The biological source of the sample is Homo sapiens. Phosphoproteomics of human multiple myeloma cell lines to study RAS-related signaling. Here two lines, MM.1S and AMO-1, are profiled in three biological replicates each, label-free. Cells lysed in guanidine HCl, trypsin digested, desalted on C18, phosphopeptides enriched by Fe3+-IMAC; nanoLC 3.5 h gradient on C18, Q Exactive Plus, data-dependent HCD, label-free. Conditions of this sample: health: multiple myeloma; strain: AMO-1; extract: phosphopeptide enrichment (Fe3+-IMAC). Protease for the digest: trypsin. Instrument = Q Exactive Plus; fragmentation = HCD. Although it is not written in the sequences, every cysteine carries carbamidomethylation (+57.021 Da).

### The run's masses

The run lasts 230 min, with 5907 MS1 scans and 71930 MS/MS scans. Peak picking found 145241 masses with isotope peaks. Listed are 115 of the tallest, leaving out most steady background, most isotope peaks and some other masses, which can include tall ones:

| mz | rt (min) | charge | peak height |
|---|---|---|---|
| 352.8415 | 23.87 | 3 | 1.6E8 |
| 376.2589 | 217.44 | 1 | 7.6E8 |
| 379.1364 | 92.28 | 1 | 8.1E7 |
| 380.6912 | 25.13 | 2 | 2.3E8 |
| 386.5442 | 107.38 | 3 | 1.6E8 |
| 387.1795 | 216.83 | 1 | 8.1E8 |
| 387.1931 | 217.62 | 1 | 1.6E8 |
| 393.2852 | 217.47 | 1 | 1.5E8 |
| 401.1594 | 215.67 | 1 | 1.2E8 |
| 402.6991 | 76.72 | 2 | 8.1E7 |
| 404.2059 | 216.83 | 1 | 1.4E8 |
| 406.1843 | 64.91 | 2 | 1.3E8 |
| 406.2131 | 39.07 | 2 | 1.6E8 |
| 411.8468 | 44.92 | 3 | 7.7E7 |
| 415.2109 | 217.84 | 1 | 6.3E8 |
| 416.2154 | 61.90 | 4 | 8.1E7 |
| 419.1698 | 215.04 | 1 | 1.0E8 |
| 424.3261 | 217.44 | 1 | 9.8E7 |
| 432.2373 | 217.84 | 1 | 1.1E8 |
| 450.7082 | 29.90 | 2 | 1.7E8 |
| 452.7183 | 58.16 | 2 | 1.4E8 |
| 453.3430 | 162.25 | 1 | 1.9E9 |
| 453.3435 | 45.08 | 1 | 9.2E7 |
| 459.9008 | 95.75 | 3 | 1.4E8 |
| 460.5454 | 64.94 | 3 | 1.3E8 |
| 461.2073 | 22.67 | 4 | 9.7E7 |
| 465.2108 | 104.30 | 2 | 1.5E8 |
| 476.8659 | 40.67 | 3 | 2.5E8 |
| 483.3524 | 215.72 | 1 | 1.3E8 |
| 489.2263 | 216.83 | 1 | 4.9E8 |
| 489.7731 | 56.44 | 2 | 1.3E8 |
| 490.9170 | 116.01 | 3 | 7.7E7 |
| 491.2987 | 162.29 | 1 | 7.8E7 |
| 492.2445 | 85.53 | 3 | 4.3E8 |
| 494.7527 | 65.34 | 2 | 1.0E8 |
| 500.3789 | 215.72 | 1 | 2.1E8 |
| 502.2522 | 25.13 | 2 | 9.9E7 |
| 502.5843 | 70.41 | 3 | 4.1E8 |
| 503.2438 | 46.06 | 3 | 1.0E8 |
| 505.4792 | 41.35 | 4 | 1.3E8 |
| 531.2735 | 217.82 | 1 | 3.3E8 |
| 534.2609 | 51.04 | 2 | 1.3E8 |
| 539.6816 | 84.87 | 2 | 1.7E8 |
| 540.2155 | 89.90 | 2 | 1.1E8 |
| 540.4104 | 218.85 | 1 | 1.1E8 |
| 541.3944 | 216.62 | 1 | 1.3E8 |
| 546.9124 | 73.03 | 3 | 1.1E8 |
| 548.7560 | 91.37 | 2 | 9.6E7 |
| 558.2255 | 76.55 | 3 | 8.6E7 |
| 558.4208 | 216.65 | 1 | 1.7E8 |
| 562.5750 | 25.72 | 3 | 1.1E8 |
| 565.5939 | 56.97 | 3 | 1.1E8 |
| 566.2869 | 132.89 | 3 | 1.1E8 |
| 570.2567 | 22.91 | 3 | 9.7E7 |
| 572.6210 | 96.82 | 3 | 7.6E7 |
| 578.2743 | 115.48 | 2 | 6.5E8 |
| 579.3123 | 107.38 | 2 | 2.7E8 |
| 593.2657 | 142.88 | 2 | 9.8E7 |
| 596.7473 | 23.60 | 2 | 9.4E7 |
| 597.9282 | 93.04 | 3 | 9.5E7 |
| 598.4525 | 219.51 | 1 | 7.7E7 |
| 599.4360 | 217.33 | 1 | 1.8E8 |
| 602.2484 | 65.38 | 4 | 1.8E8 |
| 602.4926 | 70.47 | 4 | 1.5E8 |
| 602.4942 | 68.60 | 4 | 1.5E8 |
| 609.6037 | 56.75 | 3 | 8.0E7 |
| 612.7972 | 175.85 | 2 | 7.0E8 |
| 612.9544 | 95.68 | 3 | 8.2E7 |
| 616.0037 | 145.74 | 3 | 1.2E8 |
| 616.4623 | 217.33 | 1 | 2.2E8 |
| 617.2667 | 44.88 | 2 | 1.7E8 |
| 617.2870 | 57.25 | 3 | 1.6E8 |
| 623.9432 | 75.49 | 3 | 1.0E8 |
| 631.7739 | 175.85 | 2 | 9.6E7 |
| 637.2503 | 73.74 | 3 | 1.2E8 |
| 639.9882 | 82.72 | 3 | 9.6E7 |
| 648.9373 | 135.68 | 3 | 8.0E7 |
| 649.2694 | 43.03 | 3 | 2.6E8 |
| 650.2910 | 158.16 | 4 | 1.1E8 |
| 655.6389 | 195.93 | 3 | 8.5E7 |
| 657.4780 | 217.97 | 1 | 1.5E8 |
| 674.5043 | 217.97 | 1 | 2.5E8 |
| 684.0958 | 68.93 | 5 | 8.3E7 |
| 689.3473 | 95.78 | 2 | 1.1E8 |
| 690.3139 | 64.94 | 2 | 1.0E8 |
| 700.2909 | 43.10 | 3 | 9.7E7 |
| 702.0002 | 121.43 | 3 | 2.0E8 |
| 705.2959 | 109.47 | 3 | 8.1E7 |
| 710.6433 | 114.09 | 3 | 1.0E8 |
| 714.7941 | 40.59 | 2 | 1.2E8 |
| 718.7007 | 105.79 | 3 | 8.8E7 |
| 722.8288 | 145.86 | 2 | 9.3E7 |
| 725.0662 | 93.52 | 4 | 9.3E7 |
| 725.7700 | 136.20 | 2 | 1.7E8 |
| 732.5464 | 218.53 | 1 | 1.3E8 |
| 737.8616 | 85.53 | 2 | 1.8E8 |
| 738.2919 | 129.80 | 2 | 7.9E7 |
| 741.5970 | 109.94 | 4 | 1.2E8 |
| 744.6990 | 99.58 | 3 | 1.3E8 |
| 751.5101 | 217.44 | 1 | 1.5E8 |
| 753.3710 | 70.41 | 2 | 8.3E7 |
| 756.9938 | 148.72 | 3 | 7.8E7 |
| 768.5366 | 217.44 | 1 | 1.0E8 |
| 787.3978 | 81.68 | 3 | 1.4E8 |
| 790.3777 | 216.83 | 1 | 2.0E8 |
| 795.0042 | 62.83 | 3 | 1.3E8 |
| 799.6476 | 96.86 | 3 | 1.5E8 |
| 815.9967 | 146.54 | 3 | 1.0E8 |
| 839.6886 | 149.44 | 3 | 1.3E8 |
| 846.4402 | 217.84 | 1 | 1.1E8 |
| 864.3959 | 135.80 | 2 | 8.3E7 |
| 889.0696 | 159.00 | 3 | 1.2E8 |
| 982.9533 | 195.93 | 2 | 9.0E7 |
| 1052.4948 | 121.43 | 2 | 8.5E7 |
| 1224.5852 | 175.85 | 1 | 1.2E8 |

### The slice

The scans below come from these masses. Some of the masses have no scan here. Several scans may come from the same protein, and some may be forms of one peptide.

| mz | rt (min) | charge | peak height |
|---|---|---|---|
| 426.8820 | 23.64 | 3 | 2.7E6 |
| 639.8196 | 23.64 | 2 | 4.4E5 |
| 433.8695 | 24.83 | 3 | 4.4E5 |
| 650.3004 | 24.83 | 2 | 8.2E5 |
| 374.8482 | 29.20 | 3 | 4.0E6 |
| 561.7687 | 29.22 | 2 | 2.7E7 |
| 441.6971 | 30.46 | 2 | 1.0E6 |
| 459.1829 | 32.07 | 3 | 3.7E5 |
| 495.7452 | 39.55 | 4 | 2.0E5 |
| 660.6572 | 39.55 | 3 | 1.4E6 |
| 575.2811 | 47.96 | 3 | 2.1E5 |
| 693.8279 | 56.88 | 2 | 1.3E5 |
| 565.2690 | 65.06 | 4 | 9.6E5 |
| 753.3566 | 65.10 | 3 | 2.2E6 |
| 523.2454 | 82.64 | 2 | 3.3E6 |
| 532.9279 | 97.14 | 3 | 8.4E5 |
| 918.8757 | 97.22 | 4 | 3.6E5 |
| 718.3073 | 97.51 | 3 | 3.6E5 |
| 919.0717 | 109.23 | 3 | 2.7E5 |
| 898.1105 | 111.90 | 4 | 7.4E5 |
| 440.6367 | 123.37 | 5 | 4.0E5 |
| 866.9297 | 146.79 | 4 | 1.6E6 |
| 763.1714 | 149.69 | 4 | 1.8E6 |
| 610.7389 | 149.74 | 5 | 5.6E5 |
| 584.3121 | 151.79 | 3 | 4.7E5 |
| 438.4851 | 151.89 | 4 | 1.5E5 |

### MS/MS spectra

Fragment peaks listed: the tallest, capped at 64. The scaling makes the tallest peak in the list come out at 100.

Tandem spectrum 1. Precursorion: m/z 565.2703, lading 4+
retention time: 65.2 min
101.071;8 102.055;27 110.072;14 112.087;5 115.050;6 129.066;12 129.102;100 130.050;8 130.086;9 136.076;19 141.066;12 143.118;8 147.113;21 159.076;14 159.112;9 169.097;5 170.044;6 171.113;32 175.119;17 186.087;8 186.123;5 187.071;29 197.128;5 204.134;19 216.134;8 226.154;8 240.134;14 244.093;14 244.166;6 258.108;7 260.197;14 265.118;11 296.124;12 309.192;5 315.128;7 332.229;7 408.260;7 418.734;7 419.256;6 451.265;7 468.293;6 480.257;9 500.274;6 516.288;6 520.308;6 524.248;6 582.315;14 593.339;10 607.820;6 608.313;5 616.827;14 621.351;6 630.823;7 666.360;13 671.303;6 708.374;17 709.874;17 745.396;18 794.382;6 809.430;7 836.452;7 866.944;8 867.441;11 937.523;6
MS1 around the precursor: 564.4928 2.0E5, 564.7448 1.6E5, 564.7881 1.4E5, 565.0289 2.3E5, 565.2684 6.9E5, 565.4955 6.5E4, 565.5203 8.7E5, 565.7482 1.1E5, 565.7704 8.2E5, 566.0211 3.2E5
Interpretation: LGAGEGGEASVS[+79.9663]PEKTSTTSKGK [99%]
Explained peaks: 129.102 (y1-18), 171.113 (b2), 102.055 (immonium E), 147.113 (y1), 204.134 (y2), 745.396 (y15-98^2+), 709.874 (y14-98^2+), 244.093 (int GEG), 582.315 (y11^2+), 616.827 (y12-98^2+), 666.360 (y13-98^2+), 867.441 (y18-98^2+ 13C), 130.086 (y1-17), 186.087 (int GAG), 866.944 (y18-98^2+), 143.118 (a2), 258.108 (int AGE), 809.430 (y8), 332.229 (y3), 315.128 (int GAGE), 671.303 (b8), 419.256 (y4), 621.351 (y6), 937.523 (y9), 524.248 (b7-18), 520.308 (y5), 794.382 (y15^2+), 186.123 (y2-18)

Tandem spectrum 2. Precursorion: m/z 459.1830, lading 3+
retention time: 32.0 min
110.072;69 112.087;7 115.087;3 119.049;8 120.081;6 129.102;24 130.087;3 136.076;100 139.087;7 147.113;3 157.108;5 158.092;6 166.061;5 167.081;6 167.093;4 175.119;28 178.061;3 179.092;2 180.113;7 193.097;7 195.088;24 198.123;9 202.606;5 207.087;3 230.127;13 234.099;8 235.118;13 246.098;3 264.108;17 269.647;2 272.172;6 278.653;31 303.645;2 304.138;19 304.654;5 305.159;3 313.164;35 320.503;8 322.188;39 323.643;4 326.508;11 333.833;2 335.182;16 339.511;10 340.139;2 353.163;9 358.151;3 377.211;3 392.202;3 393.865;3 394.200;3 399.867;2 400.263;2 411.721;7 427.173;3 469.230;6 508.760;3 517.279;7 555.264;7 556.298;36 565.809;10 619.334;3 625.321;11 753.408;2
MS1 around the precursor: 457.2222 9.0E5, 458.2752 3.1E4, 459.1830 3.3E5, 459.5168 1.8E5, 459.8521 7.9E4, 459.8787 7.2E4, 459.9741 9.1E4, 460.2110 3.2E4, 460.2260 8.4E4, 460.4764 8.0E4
Interpretation: YGHS[+79.9663]KS[+79.9663]PHFR [95%]
Explained peaks: 136.076 (immonium Y), 110.072 (immonium H), 322.188 (y2), 556.298 (y4), 313.164 (y5-98^2+), 278.653 (y4^2+), 175.119 (y1), 195.088 (int GH), 230.127 (y3^2+), 235.118 (int PH), 625.321 (y5-98), 555.264 (b5-98), 112.087 (immonium R-17), 193.097 (a2), 120.081 (immonium F), 158.092 (y1-17), 157.108 (y1-18), 167.093 (int GH-28), 305.159 (y2-17), 427.173 (b4-98), 358.151 (b3), 377.211 (y6-98^2+), 753.408 (y6-98), 340.139 (b3-18)

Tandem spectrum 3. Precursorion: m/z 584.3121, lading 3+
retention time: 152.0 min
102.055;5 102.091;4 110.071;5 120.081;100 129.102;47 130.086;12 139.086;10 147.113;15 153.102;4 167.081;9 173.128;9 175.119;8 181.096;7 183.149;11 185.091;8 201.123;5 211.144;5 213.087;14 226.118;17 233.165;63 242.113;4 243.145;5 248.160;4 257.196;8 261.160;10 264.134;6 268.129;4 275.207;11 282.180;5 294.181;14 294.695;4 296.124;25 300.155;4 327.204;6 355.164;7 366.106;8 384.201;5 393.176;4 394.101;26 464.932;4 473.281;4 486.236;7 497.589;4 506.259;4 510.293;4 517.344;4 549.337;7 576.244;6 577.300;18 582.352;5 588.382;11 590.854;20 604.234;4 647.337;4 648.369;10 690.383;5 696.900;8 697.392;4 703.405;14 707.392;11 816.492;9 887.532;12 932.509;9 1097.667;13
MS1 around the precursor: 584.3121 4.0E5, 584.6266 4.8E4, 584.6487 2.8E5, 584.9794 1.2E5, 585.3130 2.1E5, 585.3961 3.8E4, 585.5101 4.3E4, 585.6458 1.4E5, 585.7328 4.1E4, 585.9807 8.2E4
Interpretation: LFPDT[+79.9663]PLALDANKKK [99%]
Explained peaks: 120.081 (immonium F), 233.165 (a2), 129.102 (y1-18), 394.101 (int PDT[+79.9663]), 590.854 (y11-98^2+), 147.113 (y1), 213.087 (int PD), 703.405 (y6), 1097.667 (y10), 887.532 (y8), 130.086 (y1-17), 588.382 (y5), 183.149 (int PL-28), 275.207 (y2), 261.160 (b2), 648.369 (y12-98^2+), 816.492 (y7), 185.091 (int PD-28), 257.196 (y2-18), 696.900 (y13-98^2+), 549.337 (y10^2+), 211.144 (int PL), 282.180 (int PLA), 243.145 (int NK), 604.234 (int PDT[+79.9663]PL), 497.589 (y13^3+), 517.344 (y4), 510.293 (int PLALD), 294.695 (y5^2+), 300.155 (int ALD)

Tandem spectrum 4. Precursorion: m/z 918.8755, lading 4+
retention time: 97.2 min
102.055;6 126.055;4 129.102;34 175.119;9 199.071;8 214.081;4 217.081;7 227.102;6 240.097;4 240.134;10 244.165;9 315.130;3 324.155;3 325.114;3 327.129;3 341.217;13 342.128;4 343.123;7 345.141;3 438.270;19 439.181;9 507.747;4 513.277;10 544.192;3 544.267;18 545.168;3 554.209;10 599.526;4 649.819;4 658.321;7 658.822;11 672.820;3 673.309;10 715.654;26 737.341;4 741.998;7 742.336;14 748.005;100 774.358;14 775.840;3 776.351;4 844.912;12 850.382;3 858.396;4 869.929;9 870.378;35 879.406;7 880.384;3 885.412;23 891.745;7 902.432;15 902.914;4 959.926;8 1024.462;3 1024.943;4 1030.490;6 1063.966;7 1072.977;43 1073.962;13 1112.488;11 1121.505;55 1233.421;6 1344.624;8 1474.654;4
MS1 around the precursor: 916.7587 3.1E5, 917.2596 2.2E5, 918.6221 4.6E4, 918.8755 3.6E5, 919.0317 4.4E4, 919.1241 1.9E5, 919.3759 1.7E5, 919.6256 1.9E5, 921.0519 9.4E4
Interpretation: GSSEQAES[+79.9663]DNMDVPPEDDSKEGAGEQKTEHMTR with an M+1 precursor [35%] / GSS[+79.9663]EQAESDNMDVPPEDDSKEGAGEQKTEHMTR with an M+1 precursor [30%] / GS[+79.9663]SEQAESDNMDVPPEDDSKEGAGEQKTEHMTR with an M+1 precursor [25%]
The peaks do not settle the modification site.
Explained peaks (top candidate): 748.005 (y20^3+), 1121.505 (y20^2+), 1072.977 (y19^2+), 715.654 (y19^3+), 544.267 (y4), 774.358 (y6), 844.912 (y15^2+), 1112.488 (y20-18^2+), 554.209 (int PPEDD), 673.309 (y5), 175.119 (y1), 439.181 (int PPED), 199.071 (int SE-18), 1344.624 (y12), 959.926 (y17^2+), 1063.966 (y19-18^2+), 217.081 (int SE), 343.123 (b4-18), 102.055 (immonium E), 227.102 (int PE), 1233.421 (b12-98), 737.341 (y13^2+), 214.081 (b3-18), 342.128 (int PED), 345.141 (int SEQ), 1024.462 (y18^2+), 544.192 (int PEDDS), 672.820 (y12^2+), 324.155 (int PPE), 327.129 (int SEQ-18), 315.130 (int GEQ)

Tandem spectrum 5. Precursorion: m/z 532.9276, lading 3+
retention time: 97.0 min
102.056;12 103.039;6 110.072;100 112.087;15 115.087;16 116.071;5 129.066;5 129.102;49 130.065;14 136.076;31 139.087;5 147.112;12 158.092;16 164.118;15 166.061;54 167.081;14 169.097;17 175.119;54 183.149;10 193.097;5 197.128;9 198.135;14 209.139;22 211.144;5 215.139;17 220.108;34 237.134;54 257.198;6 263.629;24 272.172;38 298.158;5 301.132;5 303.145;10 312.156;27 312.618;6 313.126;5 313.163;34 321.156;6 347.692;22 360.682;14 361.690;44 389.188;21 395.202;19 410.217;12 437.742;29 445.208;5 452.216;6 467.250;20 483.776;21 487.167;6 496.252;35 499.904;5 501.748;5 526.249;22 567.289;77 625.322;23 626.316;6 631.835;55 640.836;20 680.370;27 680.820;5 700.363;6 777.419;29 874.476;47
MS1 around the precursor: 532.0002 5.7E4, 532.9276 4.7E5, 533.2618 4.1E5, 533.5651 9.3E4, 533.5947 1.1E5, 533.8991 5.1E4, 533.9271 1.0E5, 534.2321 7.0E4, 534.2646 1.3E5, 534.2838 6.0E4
Interpretation: VHYRS[+79.9663]PPLATGYR [99%]
Explained peaks: 110.072 (immonium H), 567.289 (y5), 631.835 (y11-98^2+), 237.134 (b2), 175.119 (y1), 874.476 (y8), 361.690 (b6-98^2+), 496.252 (y4), 313.163 (b5-98^2+), 136.076 (immonium Y), 777.419 (y7), 437.742 (y8^2+), 680.370 (y6), 625.322 (b5-98), 209.139 (a2), 395.202 (y3), 158.092 (y1-17), 112.087 (immonium R-17), 410.217 (b7-98^2+), 183.149 (int PL-28), 700.363 (y12-98^2+), 487.167 (int YRS[+79.9663]), 321.156 (y2-17), 211.144 (int PL), 499.904 (y12^3+), 680.820 (y11^2+)

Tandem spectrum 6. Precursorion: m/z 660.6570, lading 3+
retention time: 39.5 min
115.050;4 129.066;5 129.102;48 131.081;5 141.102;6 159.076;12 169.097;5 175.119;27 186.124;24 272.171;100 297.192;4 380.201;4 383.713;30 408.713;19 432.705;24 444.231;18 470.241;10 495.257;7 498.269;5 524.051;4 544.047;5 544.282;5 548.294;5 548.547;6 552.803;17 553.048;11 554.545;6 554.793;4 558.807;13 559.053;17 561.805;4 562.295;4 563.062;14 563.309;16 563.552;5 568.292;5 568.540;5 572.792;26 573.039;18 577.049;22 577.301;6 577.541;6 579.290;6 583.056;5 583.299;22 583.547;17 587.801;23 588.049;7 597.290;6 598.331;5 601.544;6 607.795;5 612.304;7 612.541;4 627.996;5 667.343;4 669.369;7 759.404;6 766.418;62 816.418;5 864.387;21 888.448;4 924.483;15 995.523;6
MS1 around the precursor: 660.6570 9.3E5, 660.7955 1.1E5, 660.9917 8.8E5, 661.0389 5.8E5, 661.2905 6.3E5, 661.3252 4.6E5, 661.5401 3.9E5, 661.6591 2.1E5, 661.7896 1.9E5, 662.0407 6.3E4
Interpretation: ASGKTSQVGAASAPAKES[+79.9663]PR [99%]
Explained peaks: 272.171 (y2), 766.418 (y7-98), 383.713 (y7-98^2+), 175.119 (y1), 186.124 (int GK), 432.705 (y7^2+), 864.387 (y7), 408.713 (b9^2+), 444.231 (b10^2+), 924.483 (y9-98), 159.076 (b2), 669.369 (y6-98), 141.102 (int AP-28), 759.404 (b8), 995.523 (y10-98), 598.331 (y5-98), 169.097 (int AP), 627.996 (precursor-98^3+), 131.081 (a2), 816.418 (b9), 129.066 (int GA), 498.269 (y10-98^2+), 562.295 (y12-98^2+), 380.201 (b8^2+), 297.192 (int PAK)

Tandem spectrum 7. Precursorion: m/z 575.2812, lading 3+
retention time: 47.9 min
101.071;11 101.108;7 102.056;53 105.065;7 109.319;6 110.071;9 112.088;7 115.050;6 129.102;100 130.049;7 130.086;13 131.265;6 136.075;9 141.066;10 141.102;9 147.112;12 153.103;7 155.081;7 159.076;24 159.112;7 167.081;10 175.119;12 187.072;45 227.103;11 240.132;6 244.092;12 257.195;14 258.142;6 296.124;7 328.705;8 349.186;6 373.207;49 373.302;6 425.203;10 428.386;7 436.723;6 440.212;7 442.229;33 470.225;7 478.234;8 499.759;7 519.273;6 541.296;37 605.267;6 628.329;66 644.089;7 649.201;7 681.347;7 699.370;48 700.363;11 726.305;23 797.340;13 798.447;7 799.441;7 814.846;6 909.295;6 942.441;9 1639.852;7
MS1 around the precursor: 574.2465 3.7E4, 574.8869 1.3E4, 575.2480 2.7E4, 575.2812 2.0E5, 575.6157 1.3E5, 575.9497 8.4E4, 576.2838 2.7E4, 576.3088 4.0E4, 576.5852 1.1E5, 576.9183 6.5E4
Interpretation: KKLGAGEGGEASVS[+79.9663]PEK [99%]
Explained peaks: 129.102 (b2^2+), 628.329 (y6-98), 102.056 (immonium E), 373.207 (y3), 699.370 (y7-98), 187.072 (int GE), 541.296 (y5-98), 442.229 (y4-98), 159.076 (int AS), 726.305 (y6), 257.195 (b2), 130.086 (y1-17), 797.340 (y7), 244.092 (int GEG), 147.112 (y1), 227.103 (int PE), 141.066 (int AS-18), 942.441 (y10-98), 798.447 (b9), 101.108 (a1), 115.050 (int GG), 258.142 (y2-18)

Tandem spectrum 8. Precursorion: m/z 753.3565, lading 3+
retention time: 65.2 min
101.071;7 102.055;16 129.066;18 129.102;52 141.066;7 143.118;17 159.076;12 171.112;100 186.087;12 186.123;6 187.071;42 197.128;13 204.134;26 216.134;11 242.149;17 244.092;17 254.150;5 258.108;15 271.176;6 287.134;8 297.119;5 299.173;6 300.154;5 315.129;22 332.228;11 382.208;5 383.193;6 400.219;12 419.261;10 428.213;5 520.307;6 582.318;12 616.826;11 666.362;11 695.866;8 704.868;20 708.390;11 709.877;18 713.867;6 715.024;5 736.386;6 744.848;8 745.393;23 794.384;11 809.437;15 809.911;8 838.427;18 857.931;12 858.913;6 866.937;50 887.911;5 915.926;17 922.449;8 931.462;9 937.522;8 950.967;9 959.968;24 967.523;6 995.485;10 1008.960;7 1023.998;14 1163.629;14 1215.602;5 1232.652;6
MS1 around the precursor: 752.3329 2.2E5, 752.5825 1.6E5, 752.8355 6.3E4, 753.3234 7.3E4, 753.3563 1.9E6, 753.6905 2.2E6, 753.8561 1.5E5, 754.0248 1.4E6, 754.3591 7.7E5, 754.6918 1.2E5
Same neutral mass as scan 1, at another charge and at about the same time. Recurring here: scan 1's y2, y3, y4, y5, y8, y9, y11^2+ and y15^2+.
Interpretation: LGAGEGGEASVS[+79.9663]PEKTSTTSKGK [99%]
Explained peaks: 171.112 (b2), 129.102 (y1-18), 866.937 (y18-98^2+), 187.071 (int GE), 204.134 (y2), 959.968 (y20-98^2+), 745.393 (y15-98^2+), 315.129 (int GAGE), 709.877 (y14-98^2+), 838.427 (y17-98^2+), 129.066 (int GA), 915.926 (y18^2+), 242.149 (b3), 244.092 (int GEG), 143.118 (a2), 102.055 (immonium E), 809.437 (y8), 258.108 (int AGE), 1023.998 (y22-98^2+), 1163.629 (y11), 582.318 (y11^2+), 159.076 (int AS), 186.087 (int GAG), 400.219 (a5), 616.826 (y12-98^2+), 794.384 (y15^2+), 332.228 (y3), 666.362 (y13-98^2+), 216.134 (int SK), 708.390 (y7), 419.261 (y4), 995.485 (y21-98^2+), 931.462 (y19-98^2+), 937.522 (y9), 809.911 (y16-98^2+), 141.066 (int AS-18), 101.071 (int GA-28), 1008.960 (y20^2+), 271.176 (a4), 1232.652 (y12-98), 299.173 (b4), 186.123 (y2-18), 520.307 (y5), 858.913 (y16^2+), 428.213 (b5)

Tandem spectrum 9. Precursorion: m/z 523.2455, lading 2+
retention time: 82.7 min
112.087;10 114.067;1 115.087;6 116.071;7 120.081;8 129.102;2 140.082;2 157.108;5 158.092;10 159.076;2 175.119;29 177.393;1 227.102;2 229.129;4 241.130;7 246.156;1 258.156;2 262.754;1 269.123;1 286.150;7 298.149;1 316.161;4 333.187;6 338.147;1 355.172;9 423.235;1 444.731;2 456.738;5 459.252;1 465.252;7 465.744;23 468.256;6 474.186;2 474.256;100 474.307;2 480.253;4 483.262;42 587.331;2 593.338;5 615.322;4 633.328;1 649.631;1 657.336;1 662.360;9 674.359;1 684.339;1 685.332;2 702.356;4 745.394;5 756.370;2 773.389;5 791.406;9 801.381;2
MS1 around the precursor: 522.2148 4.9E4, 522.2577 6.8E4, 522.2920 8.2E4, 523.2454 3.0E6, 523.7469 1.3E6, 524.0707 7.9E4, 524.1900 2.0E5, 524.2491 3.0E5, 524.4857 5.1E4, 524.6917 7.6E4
Interpretation: RES[+79.9663]LFSAR [99%]
Explained peaks: 474.256 (precursor-98^2+), 175.119 (y1), 112.087 (immonium R-17), 158.092 (y1-17), 355.172 (b3-98), 791.406 (y7-98), 662.360 (y6-98), 120.081 (immonium F), 286.150 (b2), 468.256 (b4-98), 333.187 (y3), 593.338 (y5), 157.108 (y1-18), 773.389 (b7-98), 480.253 (y4), 615.322 (b5-98), 702.356 (b6-98), 316.161 (y3-17), 229.129 (y2-17), 258.156 (a2), 159.076 (int SA), 269.123 (b2-17), 246.156 (y2)

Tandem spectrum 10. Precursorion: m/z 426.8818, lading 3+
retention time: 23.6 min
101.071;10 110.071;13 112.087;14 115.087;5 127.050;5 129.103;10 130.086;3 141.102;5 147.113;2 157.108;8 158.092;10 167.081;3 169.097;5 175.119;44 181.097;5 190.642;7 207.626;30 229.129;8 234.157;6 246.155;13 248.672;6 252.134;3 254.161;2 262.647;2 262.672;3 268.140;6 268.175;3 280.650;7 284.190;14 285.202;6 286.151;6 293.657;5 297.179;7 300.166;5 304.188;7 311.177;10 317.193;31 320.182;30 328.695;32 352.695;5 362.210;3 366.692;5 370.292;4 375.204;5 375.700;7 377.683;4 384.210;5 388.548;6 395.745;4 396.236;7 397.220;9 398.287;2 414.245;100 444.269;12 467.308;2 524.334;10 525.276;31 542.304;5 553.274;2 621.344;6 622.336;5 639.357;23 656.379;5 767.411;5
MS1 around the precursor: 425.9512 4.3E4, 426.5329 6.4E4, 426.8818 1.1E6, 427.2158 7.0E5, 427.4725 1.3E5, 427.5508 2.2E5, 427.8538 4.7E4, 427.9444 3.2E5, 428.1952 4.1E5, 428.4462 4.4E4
Interpretation: RKLS[+79.9663]GDQPAAR [99%]
Explained peaks: 414.245 (y4), 175.119 (y1), 317.193 (y3), 525.276 (y5-17), 320.182 (b6-98^2+), 207.626 (y4^2+), 639.357 (b6-98), 112.087 (immonium R-17), 246.155 (y2), 101.071 (immonium Q), 524.334 (b5-98), 158.092 (y1-17), 397.220 (y4-17), 157.108 (y1-18), 229.129 (y2-17), 396.236 (y4-18), 190.642 (b3-18^2+), 285.202 (b2), 234.157 (b4-98^2+), 542.304 (y5), 767.411 (b7-98), 384.210 (b7-98^2+), 169.097 (int PA), 141.102 (int PA-28), 300.166 (y3-17), 370.292 (a3), 262.672 (b5-98^2+), 268.175 (b2-17), 467.308 (b4-98), 398.287 (b3)

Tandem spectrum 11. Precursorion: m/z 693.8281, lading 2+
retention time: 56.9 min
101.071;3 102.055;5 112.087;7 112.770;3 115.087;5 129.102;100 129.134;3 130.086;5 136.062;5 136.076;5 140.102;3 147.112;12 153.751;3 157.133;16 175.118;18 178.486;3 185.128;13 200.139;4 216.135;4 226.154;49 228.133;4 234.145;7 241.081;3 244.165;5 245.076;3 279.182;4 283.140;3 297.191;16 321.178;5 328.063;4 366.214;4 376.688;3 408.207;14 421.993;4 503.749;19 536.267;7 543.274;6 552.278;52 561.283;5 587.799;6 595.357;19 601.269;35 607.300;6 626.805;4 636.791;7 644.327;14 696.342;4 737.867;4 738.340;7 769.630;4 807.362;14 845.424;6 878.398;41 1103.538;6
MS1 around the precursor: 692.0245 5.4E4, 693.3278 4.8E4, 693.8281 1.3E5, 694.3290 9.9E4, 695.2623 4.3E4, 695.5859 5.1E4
Interpretation: IAPKAS[+79.9663]MAGASSSK with an M+1 precursor [99%]
Explained peaks: 129.102 (y1-18), 552.278 (y12-98^2+), 226.154 (int PK), 878.398 (y10-98), 601.269 (y12^2+), 503.749 (y11-98^2+), 157.133 (a2), 297.191 (int APK), 408.207 (y4), 807.362 (y9-98), 185.128 (b2), 147.112 (y1), 234.145 (y2), 636.791 (y13^2+), 536.267 (y6), 738.340 (y8), 587.799 (y13-98^2+), 607.300 (y7), 1103.538 (y12-98), 321.178 (y3), 130.086 (y1-17), 216.135 (y2-18), 200.139 (int KA)

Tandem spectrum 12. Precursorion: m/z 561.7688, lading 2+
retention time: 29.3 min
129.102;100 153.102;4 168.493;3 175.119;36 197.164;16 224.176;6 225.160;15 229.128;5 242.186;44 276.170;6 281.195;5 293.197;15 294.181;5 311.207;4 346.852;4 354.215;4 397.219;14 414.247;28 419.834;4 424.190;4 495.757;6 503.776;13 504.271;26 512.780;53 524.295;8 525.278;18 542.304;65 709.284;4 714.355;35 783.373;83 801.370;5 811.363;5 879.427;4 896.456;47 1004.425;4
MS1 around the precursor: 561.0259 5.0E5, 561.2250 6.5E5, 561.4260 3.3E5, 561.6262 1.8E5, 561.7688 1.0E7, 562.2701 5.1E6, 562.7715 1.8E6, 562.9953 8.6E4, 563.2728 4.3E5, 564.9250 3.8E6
Relative to scan 10, the neutral mass is about 156.10 Da lighter. Shared peaks include scan 10's y1, y4 and y5. Shifted by that mass: that scan's b3 to 242.186 (b2 here).
Interpretation: KLS[+79.9663]GDQPAAR [99%]
Explained peaks: 783.373 (y8-98), 542.304 (y5), 512.780 (precursor-98^2+), 896.456 (y9-98), 242.186 (b2), 175.119 (y1), 714.355 (y7), 414.247 (y4), 525.278 (y5-17), 225.160 (b2-17), 397.219 (y4-17), 224.176 (b2-18), 229.128 (y2-17), 311.207 (b3-98), 709.284 (b6)

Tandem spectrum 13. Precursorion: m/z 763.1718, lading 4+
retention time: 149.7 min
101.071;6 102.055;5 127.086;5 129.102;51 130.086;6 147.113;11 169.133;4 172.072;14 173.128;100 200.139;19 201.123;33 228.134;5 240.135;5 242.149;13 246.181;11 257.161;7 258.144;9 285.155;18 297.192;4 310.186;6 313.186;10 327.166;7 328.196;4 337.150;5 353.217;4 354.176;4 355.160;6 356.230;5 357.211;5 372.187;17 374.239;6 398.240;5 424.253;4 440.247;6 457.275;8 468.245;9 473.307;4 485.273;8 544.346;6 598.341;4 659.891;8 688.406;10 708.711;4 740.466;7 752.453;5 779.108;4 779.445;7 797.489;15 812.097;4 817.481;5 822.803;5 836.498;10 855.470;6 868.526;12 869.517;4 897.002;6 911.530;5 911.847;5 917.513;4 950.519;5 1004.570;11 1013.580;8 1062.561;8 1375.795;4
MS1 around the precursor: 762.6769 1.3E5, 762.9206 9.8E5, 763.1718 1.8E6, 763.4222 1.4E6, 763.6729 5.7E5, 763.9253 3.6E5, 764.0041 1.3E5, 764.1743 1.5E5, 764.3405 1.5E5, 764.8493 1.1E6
Interpretation: SLGNILQAKPTSS[+79.9663]PAKGPPQKAGPVAVQVK with an M+1 precursor [70%] / SLGNILQAKPTS[+79.9663]SPAKGPPQKAGPVAVQVK with an M+1 precursor [20%] / SLGNILQAKPT[+79.9663]SSPAKGPPQKAGPVAVQVK with an M+1 precursor [10%]
The peaks do not settle the modification site.
Explained peaks (top candidate): 173.128 (a2), 129.102 (y1-18), 201.123 (b2), 200.139 (int AK), 285.155 (int LGN), 372.187 (b4), 797.489 (y8), 172.072 (int GN), 242.149 (int LQ), 868.526 (y9), 147.113 (y1), 246.181 (y2), 836.498 (y17^2+), 688.406 (y14^2+), 313.186 (int LQA), 258.144 (b3), 468.245 (b5-17), 1062.561 (y21^2+), 457.275 (a5), 485.273 (b5), 659.891 (y13^2+), 1013.580 (y21-98^2+), 779.445 (b8-18), 257.161 (int QK), 740.466 (y7), 544.346 (y5), 374.239 (y3), 855.470 (y25^3+), 130.086 (y1-17), 101.071 (immonium Q), 355.160 (b4-17), 240.135 (b3-18), 398.240 (int LGNI), 228.134 (int NI), 356.230 (y3-18), 357.211 (y3-17), 752.453 (y15^2+), 708.711 (y21^3+), 1375.795 (y14), 297.192 (int AKP), 354.176 (b4-18), 473.307 (y4), 328.196 (int QAK)

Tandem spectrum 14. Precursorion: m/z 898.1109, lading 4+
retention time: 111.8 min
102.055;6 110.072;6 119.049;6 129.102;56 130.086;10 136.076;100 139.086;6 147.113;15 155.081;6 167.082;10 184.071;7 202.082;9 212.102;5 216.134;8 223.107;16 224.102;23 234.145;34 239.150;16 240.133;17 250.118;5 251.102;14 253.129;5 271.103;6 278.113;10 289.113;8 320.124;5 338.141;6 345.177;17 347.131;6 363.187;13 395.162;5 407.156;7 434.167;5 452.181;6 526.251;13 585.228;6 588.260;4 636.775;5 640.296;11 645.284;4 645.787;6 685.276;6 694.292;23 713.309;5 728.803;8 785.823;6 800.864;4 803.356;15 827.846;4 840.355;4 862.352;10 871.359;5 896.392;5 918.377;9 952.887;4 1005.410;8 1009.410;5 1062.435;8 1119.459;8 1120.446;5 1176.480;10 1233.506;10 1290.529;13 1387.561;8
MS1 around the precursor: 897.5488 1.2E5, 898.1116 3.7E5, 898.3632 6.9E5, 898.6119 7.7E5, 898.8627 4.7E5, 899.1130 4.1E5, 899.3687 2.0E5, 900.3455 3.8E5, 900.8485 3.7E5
Interpretation: QKGYNHGQGSYSYSNSYNS[+79.9663]PGGGGGSDYNYESK [80%] / QKGYNHGQGSYS[+79.9663]YSNSYNSPGGGGGSDYNYESK [5%] / QKGYNHGQGS[+79.9663]YSYSNSYNSPGGGGGSDYNYESK [5%]
The peaks do not settle the modification site.
Explained peaks (top candidate): 136.076 (immonium Y), 129.102 (y1-18), 234.145 (y2), 694.292 (y14^2+), 240.133 (b2-17), 345.177 (y3-18), 223.107 (int SY-28), 239.150 (b2-18), 803.356 (y6), 147.113 (y1), 251.102 (int SY), 526.251 (y4), 1290.529 (y13), 363.187 (y3), 640.296 (y5), 1176.480 (y11), 1233.506 (y12), 278.113 (int YN), 862.352 (b25^3+), 130.086 (y1-17), 202.082 (int SN), 918.377 (y7), 1119.459 (y10), 1062.435 (y9), 1005.410 (y8), 728.803 (y15-98^2+), 1387.561 (y14), 216.134 (y2-18), 289.113 (int SNS), 184.071 (int SN-18), 407.156 (int NYE), 155.081 (int PG), 271.103 (int SNS-18), 452.181 (int SYSN), 110.072 (immonium H), 645.787 (b12-18^2+ 13C), 102.055 (immonium E), 785.823 (y16-98^2+), 871.359 (b16-17^2+), 250.118 (int YN-28), 896.392 (b8-17), 212.102 (int PGG), 827.846 (b15-17^2+), 952.887 (b17-17^2+), 645.284 (b12-18^2+)

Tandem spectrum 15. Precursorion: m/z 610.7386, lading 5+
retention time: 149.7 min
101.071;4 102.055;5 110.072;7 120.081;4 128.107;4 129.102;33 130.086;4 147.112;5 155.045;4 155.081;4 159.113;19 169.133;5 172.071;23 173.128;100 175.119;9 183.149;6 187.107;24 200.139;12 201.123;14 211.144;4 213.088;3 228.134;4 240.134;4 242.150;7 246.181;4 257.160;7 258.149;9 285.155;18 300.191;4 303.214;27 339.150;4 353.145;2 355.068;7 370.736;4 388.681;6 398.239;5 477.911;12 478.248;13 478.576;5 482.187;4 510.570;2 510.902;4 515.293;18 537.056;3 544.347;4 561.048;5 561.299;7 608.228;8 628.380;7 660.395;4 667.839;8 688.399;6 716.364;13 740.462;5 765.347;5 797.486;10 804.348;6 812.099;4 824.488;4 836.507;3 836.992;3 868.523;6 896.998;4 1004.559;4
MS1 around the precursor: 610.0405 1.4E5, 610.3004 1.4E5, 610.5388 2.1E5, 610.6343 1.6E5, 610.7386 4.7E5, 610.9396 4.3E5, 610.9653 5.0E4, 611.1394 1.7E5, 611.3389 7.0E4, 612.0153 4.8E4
Interpretation: SLGNILQAKPTSS[+79.9663]PAKGPPQKAGPVAVQVK with an M+1 precursor [65%] / SLGNILQAKPTS[+79.9663]SPAKGPPQKAGPVAVQVK with an M+1 precursor [15%] / SLGNILQAKPT[+79.9663]SSPAKGPPQKAGPVAVQVK with an M+1 precursor [5%]
The peaks do not settle the modification site.
Explained peaks (top candidate): 173.128 (a2), 129.102 (y1-18), 285.155 (int LGN), 201.123 (b2), 797.486 (y8), 258.149 (b3), 257.160 (int AKG), 868.523 (y9), 688.399 (y14^2+), 147.112 (y1), 740.462 (y7), 398.239 (int LGNI), 246.181 (y2), 370.736 (y7^2+), 130.086 (y1-17), 544.347 (y5), 101.071 (immonium Q), 240.134 (b3-18), 836.507 (y17^2+)

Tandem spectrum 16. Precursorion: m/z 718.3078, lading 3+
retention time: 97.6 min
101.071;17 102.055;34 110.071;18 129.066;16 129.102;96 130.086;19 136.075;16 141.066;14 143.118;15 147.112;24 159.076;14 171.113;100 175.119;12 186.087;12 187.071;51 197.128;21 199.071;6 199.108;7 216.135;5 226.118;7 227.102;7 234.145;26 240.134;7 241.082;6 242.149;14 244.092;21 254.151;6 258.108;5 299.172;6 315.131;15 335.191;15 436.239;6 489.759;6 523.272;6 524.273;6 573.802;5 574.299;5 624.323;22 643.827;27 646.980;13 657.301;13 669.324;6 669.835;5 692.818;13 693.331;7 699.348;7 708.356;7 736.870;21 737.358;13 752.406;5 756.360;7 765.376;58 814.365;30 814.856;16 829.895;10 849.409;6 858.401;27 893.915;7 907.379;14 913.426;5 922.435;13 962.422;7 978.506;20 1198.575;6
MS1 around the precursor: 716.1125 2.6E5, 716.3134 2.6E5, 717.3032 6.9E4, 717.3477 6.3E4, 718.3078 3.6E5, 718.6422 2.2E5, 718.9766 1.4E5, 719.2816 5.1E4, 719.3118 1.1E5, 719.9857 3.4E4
Against scan 8, this peptide measures about 105.15 Da lighter. Recurring here: that scan's b2, b3 and b4.
Interpretation: LGAGEGGEAS[+79.9663]VS[+79.9663]PEKTSTTSK [99%]
Explained peaks: 171.113 (b2), 129.102 (y1-18), 102.055 (immonium E), 814.365 (y16-98^2+), 234.145 (y2), 147.112 (y1), 624.323 (y6), 244.092 (int GEG), 978.506 (y9), 130.086 (y1-17), 143.118 (a2), 335.191 (y3), 315.131 (int GAGE), 242.149 (b3), 657.301 (y12-98^2+), 692.818 (y13-98^2+), 186.087 (int GAG), 524.273 (y10-98^2+), 523.272 (y5), 299.172 (b4), 489.759 (y9^2+), 436.239 (y4), 574.299 (y11-98^2+ 13C), 216.135 (y2-18), 573.802 (y11-98^2+), 258.108 (int AGE), 752.406 (y7)

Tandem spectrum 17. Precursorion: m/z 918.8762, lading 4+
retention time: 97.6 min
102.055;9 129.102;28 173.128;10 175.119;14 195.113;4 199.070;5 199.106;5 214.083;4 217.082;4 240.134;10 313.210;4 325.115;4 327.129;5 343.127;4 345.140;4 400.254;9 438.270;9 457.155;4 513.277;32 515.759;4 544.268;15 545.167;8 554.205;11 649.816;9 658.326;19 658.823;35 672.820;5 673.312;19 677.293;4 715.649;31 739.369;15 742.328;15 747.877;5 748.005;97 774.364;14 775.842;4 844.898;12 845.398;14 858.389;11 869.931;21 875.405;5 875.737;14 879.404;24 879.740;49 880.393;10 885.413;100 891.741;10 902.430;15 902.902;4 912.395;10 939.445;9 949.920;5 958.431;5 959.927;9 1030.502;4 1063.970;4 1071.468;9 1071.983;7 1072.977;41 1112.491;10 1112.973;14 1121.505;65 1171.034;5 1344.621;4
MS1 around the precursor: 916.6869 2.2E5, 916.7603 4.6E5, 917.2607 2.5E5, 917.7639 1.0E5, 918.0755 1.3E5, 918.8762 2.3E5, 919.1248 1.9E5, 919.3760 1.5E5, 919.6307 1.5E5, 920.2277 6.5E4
Interpretation: GSS[+79.9663]EQAESDNMDVPPEDDSKEGAGEQKTEHMTR with an M+1 precursor [30%] / GSSEQAES[+79.9663]DNMDVPPEDDSKEGAGEQKTEHMTR with an M+1 precursor [30%] / GS[+79.9663]SEQAESDNMDVPPEDDSKEGAGEQKTEHMTR with an M+1 precursor [25%]
The peaks do not settle the modification site.
Explained peaks (top candidate): 885.413 (y7-17), 748.005 (y20^3+), 1121.505 (y20^2+), 1072.977 (y19^2+), 715.649 (y19^3+), 673.312 (y5), 544.268 (y4), 902.430 (y16^2+), 1112.973 (y20-17^2+), 774.364 (y6), 175.119 (y1), 845.398 (y15^2+ 13C), 844.898 (y15^2+), 554.205 (int PPEDD), 1112.491 (y20-18^2+), 102.055 (immonium E), 959.927 (y17^2+), 199.070 (int ES-18), 672.820 (y12^2+), 1171.034 (y21^2+), 195.113 (int PP), 217.082 (int ES), 457.155 (int PEDD), 1030.502 (y8), 214.083 (b3-98), 343.127 (b4-98), 515.759 (y8^2+), 1063.970 (y19-18^2+), 1344.621 (y12)

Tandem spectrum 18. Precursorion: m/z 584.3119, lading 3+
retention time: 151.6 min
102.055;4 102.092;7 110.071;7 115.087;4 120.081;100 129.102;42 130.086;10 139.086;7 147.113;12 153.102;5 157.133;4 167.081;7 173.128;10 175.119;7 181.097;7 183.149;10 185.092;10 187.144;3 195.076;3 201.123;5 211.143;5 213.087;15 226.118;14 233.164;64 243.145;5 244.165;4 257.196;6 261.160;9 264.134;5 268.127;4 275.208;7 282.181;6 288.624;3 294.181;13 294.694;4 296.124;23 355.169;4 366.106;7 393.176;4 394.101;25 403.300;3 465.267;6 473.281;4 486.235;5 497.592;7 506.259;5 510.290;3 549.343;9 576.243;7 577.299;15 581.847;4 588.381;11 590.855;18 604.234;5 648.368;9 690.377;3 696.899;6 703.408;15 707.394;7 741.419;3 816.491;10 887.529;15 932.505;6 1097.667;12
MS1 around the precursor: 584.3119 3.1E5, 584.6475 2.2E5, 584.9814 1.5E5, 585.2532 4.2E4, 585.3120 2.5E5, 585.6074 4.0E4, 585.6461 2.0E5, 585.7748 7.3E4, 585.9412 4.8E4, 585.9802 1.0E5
The same precursor as scan 3 and at about the same time. Recurring here: that scan's y2, y5, y5^2+, y6, y7, y8, y10 and y13^3+.
Interpretation: LFPDT[+79.9663]PLALDANKKK [99%]
Explained peaks: 120.081 (immonium F), 233.164 (a2), 129.102 (y1-18), 394.101 (int PDT[+79.9663]), 590.855 (y11-98^2+), 213.087 (int PD), 703.408 (y6), 887.529 (y8), 1097.667 (y10), 147.113 (y1), 588.381 (y5), 183.149 (int PL-28), 130.086 (y1-17), 816.491 (y7), 185.092 (int PD-28), 261.160 (b2), 648.368 (y12-98^2+), 275.208 (y2), 497.592 (y13^3+), 282.181 (int PLA), 696.899 (y13-98^2+), 257.196 (y2-18), 211.143 (int PL), 243.145 (int NK), 604.234 (int PDT[+79.9663]PL), 294.694 (y5^2+), 510.290 (int PLALD), 403.300 (y3)

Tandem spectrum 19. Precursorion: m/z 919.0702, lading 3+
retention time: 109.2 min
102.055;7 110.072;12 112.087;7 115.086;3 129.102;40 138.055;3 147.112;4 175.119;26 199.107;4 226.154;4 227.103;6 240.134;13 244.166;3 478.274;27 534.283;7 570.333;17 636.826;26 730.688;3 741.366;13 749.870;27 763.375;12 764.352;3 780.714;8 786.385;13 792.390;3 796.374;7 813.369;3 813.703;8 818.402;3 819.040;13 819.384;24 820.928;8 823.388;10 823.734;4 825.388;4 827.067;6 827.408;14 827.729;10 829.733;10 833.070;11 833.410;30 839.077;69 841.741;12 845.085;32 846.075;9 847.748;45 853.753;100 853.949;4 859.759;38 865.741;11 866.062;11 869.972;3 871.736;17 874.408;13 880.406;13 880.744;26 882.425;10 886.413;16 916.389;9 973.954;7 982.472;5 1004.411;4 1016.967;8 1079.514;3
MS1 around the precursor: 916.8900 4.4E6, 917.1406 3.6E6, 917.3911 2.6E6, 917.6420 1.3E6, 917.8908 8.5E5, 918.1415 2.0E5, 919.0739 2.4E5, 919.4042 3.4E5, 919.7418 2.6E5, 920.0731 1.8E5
Interpretation: TT[+79.9663]SVRS[+79.9663]EAGAHPEGMEGATRPGLQR [30%] / TTS[+79.9663]VRS[+79.9663]EAGAHPEGMEGATRPGLQR [30%] / T[+79.9663]TSVRS[+79.9663]EAGAHPEGMEGATRPGLQR [15%] / TT[+79.9663]S[+79.9663]VRSEAGAHPEGMEGATRPGLQR [5%]
The peaks do not settle the modification site.
Explained peaks (top candidate): 749.870 (y14^2+), 478.274 (y9^2+), 175.119 (y1), 636.826 (y12^2+), 570.333 (y5), 886.413 (precursor-98^3+), 741.366 (y14-17^2+), 110.072 (immonium H), 882.425 (y17^2+), 534.283 (y10-17^2+), 973.954 (y19-17^2+), 102.055 (immonium E), 112.087 (immonium R-17), 982.472 (y19^2+), 818.402 (y15^2+)

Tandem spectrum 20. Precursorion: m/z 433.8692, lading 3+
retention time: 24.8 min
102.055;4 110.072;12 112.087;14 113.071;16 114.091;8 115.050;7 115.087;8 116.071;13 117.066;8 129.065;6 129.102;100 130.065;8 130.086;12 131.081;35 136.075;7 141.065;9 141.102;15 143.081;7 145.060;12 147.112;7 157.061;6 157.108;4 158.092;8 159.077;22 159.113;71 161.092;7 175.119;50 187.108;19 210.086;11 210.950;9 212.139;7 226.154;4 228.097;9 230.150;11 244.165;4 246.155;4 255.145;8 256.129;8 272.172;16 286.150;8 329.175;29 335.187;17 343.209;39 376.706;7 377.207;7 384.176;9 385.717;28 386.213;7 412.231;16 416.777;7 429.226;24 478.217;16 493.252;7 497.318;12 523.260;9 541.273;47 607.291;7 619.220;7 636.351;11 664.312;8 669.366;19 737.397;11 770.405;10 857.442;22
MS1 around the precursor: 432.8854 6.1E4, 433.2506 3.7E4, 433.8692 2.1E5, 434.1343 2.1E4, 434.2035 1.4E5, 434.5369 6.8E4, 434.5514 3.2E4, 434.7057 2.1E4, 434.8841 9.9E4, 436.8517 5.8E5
Interpretation: ASSVSTKES[+79.9663]PAR [99%]
Explained peaks: 175.119 (y1), 541.273 (y5-98), 343.209 (y3), 131.081 (a2), 429.226 (y8-98^2+), 159.077 (b2), 857.442 (y8-98), 669.366 (y6-98), 335.187 (y6-98^2+), 478.217 (y8^2+), 412.231 (y4-98), 112.087 (immonium R-17), 384.176 (y6^2+), 141.065 (b2-18), 228.097 (b3-18), 158.092 (y1-17), 246.155 (y2), 102.055 (immonium E), 157.108 (y1-18)

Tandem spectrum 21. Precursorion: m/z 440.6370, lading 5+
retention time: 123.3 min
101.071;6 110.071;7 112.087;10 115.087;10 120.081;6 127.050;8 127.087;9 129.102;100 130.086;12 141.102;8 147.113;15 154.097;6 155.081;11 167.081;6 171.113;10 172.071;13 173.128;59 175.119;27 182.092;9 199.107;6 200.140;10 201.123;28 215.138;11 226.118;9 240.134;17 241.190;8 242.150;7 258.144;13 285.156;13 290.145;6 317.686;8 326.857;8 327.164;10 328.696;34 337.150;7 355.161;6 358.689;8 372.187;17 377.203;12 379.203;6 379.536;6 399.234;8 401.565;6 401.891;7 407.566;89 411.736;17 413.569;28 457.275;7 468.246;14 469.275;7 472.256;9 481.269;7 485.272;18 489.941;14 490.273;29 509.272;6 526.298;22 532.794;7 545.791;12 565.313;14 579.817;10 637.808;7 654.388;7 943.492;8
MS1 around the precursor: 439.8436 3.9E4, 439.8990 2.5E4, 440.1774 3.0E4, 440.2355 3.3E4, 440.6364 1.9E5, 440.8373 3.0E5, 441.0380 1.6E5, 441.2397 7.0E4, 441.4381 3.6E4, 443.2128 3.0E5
Interpretation: SLGNILQAKPTSS[+79.9663]PAKGPPQK [70%] / SLGNILQAKPTS[+79.9663]SPAKGPPQK [20%] / SLGNILQAKPT[+79.9663]SSPAKGPPQK [10%]
The peaks do not settle the modification site.
Explained peaks (top candidate): 129.102 (y1-18), 173.128 (a2), 201.123 (b2), 526.298 (y5), 485.272 (b5), 372.187 (b4), 240.134 (b3-18), 147.113 (y1), 468.246 (y13^3+), 285.156 (int LGN), 258.144 (b3), 130.086 (y1-17), 654.388 (y6), 469.275 (y4), 637.808 (y12^2+), 457.275 (a5), 355.161 (b4-17), 101.071 (immonium Q), 509.272 (y5-17)

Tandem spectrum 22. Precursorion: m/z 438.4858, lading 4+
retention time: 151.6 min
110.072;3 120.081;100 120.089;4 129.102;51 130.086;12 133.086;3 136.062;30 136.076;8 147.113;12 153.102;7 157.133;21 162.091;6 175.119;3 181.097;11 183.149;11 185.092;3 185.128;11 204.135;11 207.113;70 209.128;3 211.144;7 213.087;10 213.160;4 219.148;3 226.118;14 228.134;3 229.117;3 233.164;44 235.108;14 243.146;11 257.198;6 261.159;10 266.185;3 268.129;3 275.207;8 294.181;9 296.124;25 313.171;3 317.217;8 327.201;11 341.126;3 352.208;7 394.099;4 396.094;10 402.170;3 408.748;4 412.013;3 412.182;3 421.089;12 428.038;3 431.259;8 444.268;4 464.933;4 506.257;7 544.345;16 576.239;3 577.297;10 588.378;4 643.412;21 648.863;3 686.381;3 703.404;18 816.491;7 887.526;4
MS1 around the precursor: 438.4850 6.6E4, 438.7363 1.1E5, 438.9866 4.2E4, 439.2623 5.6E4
Same neutral mass as scan 18, at another charge and at about the same time. The peaks in common include that scan's b2, y1, y2, y5, y6, y7 and y8.
Interpretation: LFPDT[+79.9663]PLALDANKKK [99%]
Explained peaks: 120.081 (immonium F), 129.102 (y1-18), 233.164 (a2), 703.404 (y6), 147.113 (y1), 130.086 (y1-17), 243.146 (b2-18), 261.159 (b2), 275.207 (y2), 816.491 (y7), 352.208 (y6^2+), 257.198 (y2-18), 887.526 (y8), 588.378 (y5), 444.268 (y8^2+), 408.748 (y7^2+), 394.099 (int PDT[+79.9663]), 686.381 (y6-17)
Further peaks fit a co-eluting peptide: SFVLNLGK, 2+, precursor 439.26. Ions: 204.135 (y2), 235.108 (b2), 317.217 (y3), 431.259 (y4), 544.345 (y5), 643.412 (y6)

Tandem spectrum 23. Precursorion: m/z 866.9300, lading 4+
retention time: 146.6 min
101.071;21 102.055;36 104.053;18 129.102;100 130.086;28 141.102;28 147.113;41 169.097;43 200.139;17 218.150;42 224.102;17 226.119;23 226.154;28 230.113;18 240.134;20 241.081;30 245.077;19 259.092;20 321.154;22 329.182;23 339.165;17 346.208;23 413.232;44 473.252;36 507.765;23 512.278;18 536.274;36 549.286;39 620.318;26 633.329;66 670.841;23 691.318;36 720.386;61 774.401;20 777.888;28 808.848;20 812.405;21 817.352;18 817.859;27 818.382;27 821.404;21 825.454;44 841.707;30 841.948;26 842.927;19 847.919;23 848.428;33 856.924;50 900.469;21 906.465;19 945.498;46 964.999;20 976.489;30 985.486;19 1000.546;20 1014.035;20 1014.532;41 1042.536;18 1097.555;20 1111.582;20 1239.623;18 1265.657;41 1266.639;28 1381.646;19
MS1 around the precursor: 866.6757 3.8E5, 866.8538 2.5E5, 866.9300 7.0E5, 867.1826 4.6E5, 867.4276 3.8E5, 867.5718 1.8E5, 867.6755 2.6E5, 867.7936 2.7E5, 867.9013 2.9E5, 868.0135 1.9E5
Interpretation: ISDGKKQEGPATQVDSAVGTLPATS[+79.9663]PQSTSVQAK with an M+1 precursor [90%]
Explained peaks: 129.102 (y1-18), 720.386 (y7), 856.924 (b17^2+), 945.498 (y9), 218.150 (y2), 147.113 (y1), 691.318 (y13^2+), 102.055 (immonium E), 473.252 (y9^2+), 848.428 (b17-18^2+ 13C), 976.489 (b20-18^2+), 130.086 (y1-17), 777.888 (b15^2+), 818.382 (y16-17^2+), 226.119 (int GPA), 346.208 (y3), 329.182 (y3-17), 847.919 (b17-18^2+), 670.841 (b13^2+), 507.765 (y10-98^2+), 821.404 (b16^2+), 812.405 (b16-18^2+), 101.071 (immonium Q), 1111.582 (b11), 985.486 (b20^2+), 1381.646 (y13), 906.465 (b18^2+), 200.139 (y2-18)

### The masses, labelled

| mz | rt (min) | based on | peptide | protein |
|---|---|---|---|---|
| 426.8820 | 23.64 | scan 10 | RKLS[+79.9663]GDQPAAR | TCOF1 |
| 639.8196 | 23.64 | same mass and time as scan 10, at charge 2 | RKLS[+79.9663]GDQPAAR | TCOF1 |
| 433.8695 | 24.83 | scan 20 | ASSVSTKES[+79.9663]PAR | TCOF1 |
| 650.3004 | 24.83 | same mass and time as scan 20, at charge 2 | ASSVSTKES[+79.9663]PAR | TCOF1 |
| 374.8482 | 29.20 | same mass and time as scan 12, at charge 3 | KLS[+79.9663]GDQPAAR | TCOF1 |
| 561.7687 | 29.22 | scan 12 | KLS[+79.9663]GDQPAAR | TCOF1 |
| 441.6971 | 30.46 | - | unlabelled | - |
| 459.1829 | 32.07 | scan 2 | YGHS[+79.9663]KS[+79.9663]PHFR | RBM23 |
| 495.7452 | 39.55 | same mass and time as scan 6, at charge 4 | ASGKTSQVGAASAPAKES[+79.9663]PR | TCOF1 |
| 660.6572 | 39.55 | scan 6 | ASGKTSQVGAASAPAKES[+79.9663]PR | TCOF1 |
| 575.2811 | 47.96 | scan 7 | KKLGAGEGGEASVS[+79.9663]PEK | TCOF1 |
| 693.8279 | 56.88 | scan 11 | IAPKAS[+79.9663]MAGASSSK with an M+1 precursor | TCOF1 |
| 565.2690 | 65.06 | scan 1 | LGAGEGGEASVS[+79.9663]PEKTSTTSKGK | TCOF1 |
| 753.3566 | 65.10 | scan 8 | LGAGEGGEASVS[+79.9663]PEKTSTTSKGK | TCOF1 |
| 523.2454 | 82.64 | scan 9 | RES[+79.9663]LFSAR | P2RY8 |
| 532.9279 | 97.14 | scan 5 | VHYRS[+79.9663]PPLATGYR | RBM23 |
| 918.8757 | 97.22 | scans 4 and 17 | GSSEQAES[+79.9663]DNMDVPPEDDSKEGAGEQKTEHMTR with an M+1 precursor (site uncertain) | ILF3 |
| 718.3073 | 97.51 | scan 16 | LGAGEGGEAS[+79.9663]VS[+79.9663]PEKTSTTSK | TCOF1 |
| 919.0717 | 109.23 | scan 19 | TT[+79.9663]SVRS[+79.9663]EAGAHPEGMEGATRPGLQR (only a guess) | P2RY8, if the peptide is right |
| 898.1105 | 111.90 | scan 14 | QKGYNHGQGSYSYSNSYNS[+79.9663]PGGGGGSDYNYESK (site uncertain) | ILF3 |
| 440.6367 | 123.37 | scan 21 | SLGNILQAKPTSS[+79.9663]PAKGPPQK (site uncertain) | TCOF1 |
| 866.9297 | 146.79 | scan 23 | ISDGKKQEGPATQVDSAVGTLPATS[+79.9663]PQSTSVQAK with an M+1 precursor | a variant or close relative of TCOF1 |
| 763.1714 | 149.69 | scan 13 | SLGNILQAKPTSS[+79.9663]PAKGPPQKAGPVAVQVK with an M+1 precursor (site uncertain) | TCOF1 |
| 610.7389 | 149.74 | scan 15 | SLGNILQAKPTSS[+79.9663]PAKGPPQKAGPVAVQVK with an M+1 precursor (site uncertain) | TCOF1 |
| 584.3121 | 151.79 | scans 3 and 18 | LFPDT[+79.9663]PLALDANKKK | ILF3 |
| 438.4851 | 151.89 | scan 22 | LFPDT[+79.9663]PLALDANKKK | ILF3 |

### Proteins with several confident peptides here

- Scans 1, 6, 7, 8, 10, 11, 12, 13, 15, 16, 20, 21 and 23: 11 peptides of Treacle protein (TCOF1, Q13428) or of its close relatives.
- Scans 2 and 5: 2 peptides of Probable RNA-binding protein 23 (RBM23, Q86U06). These scans cover residues 124-146 of its 439 residues.
- Scans 3, 4, 14, 17, 18 and 22: 3 peptides of Interleukin enhancer-binding factor 3 (ILF3, Q12906). These scans cover residues 55-87, 588-602 and 774-806 of its 894 residues.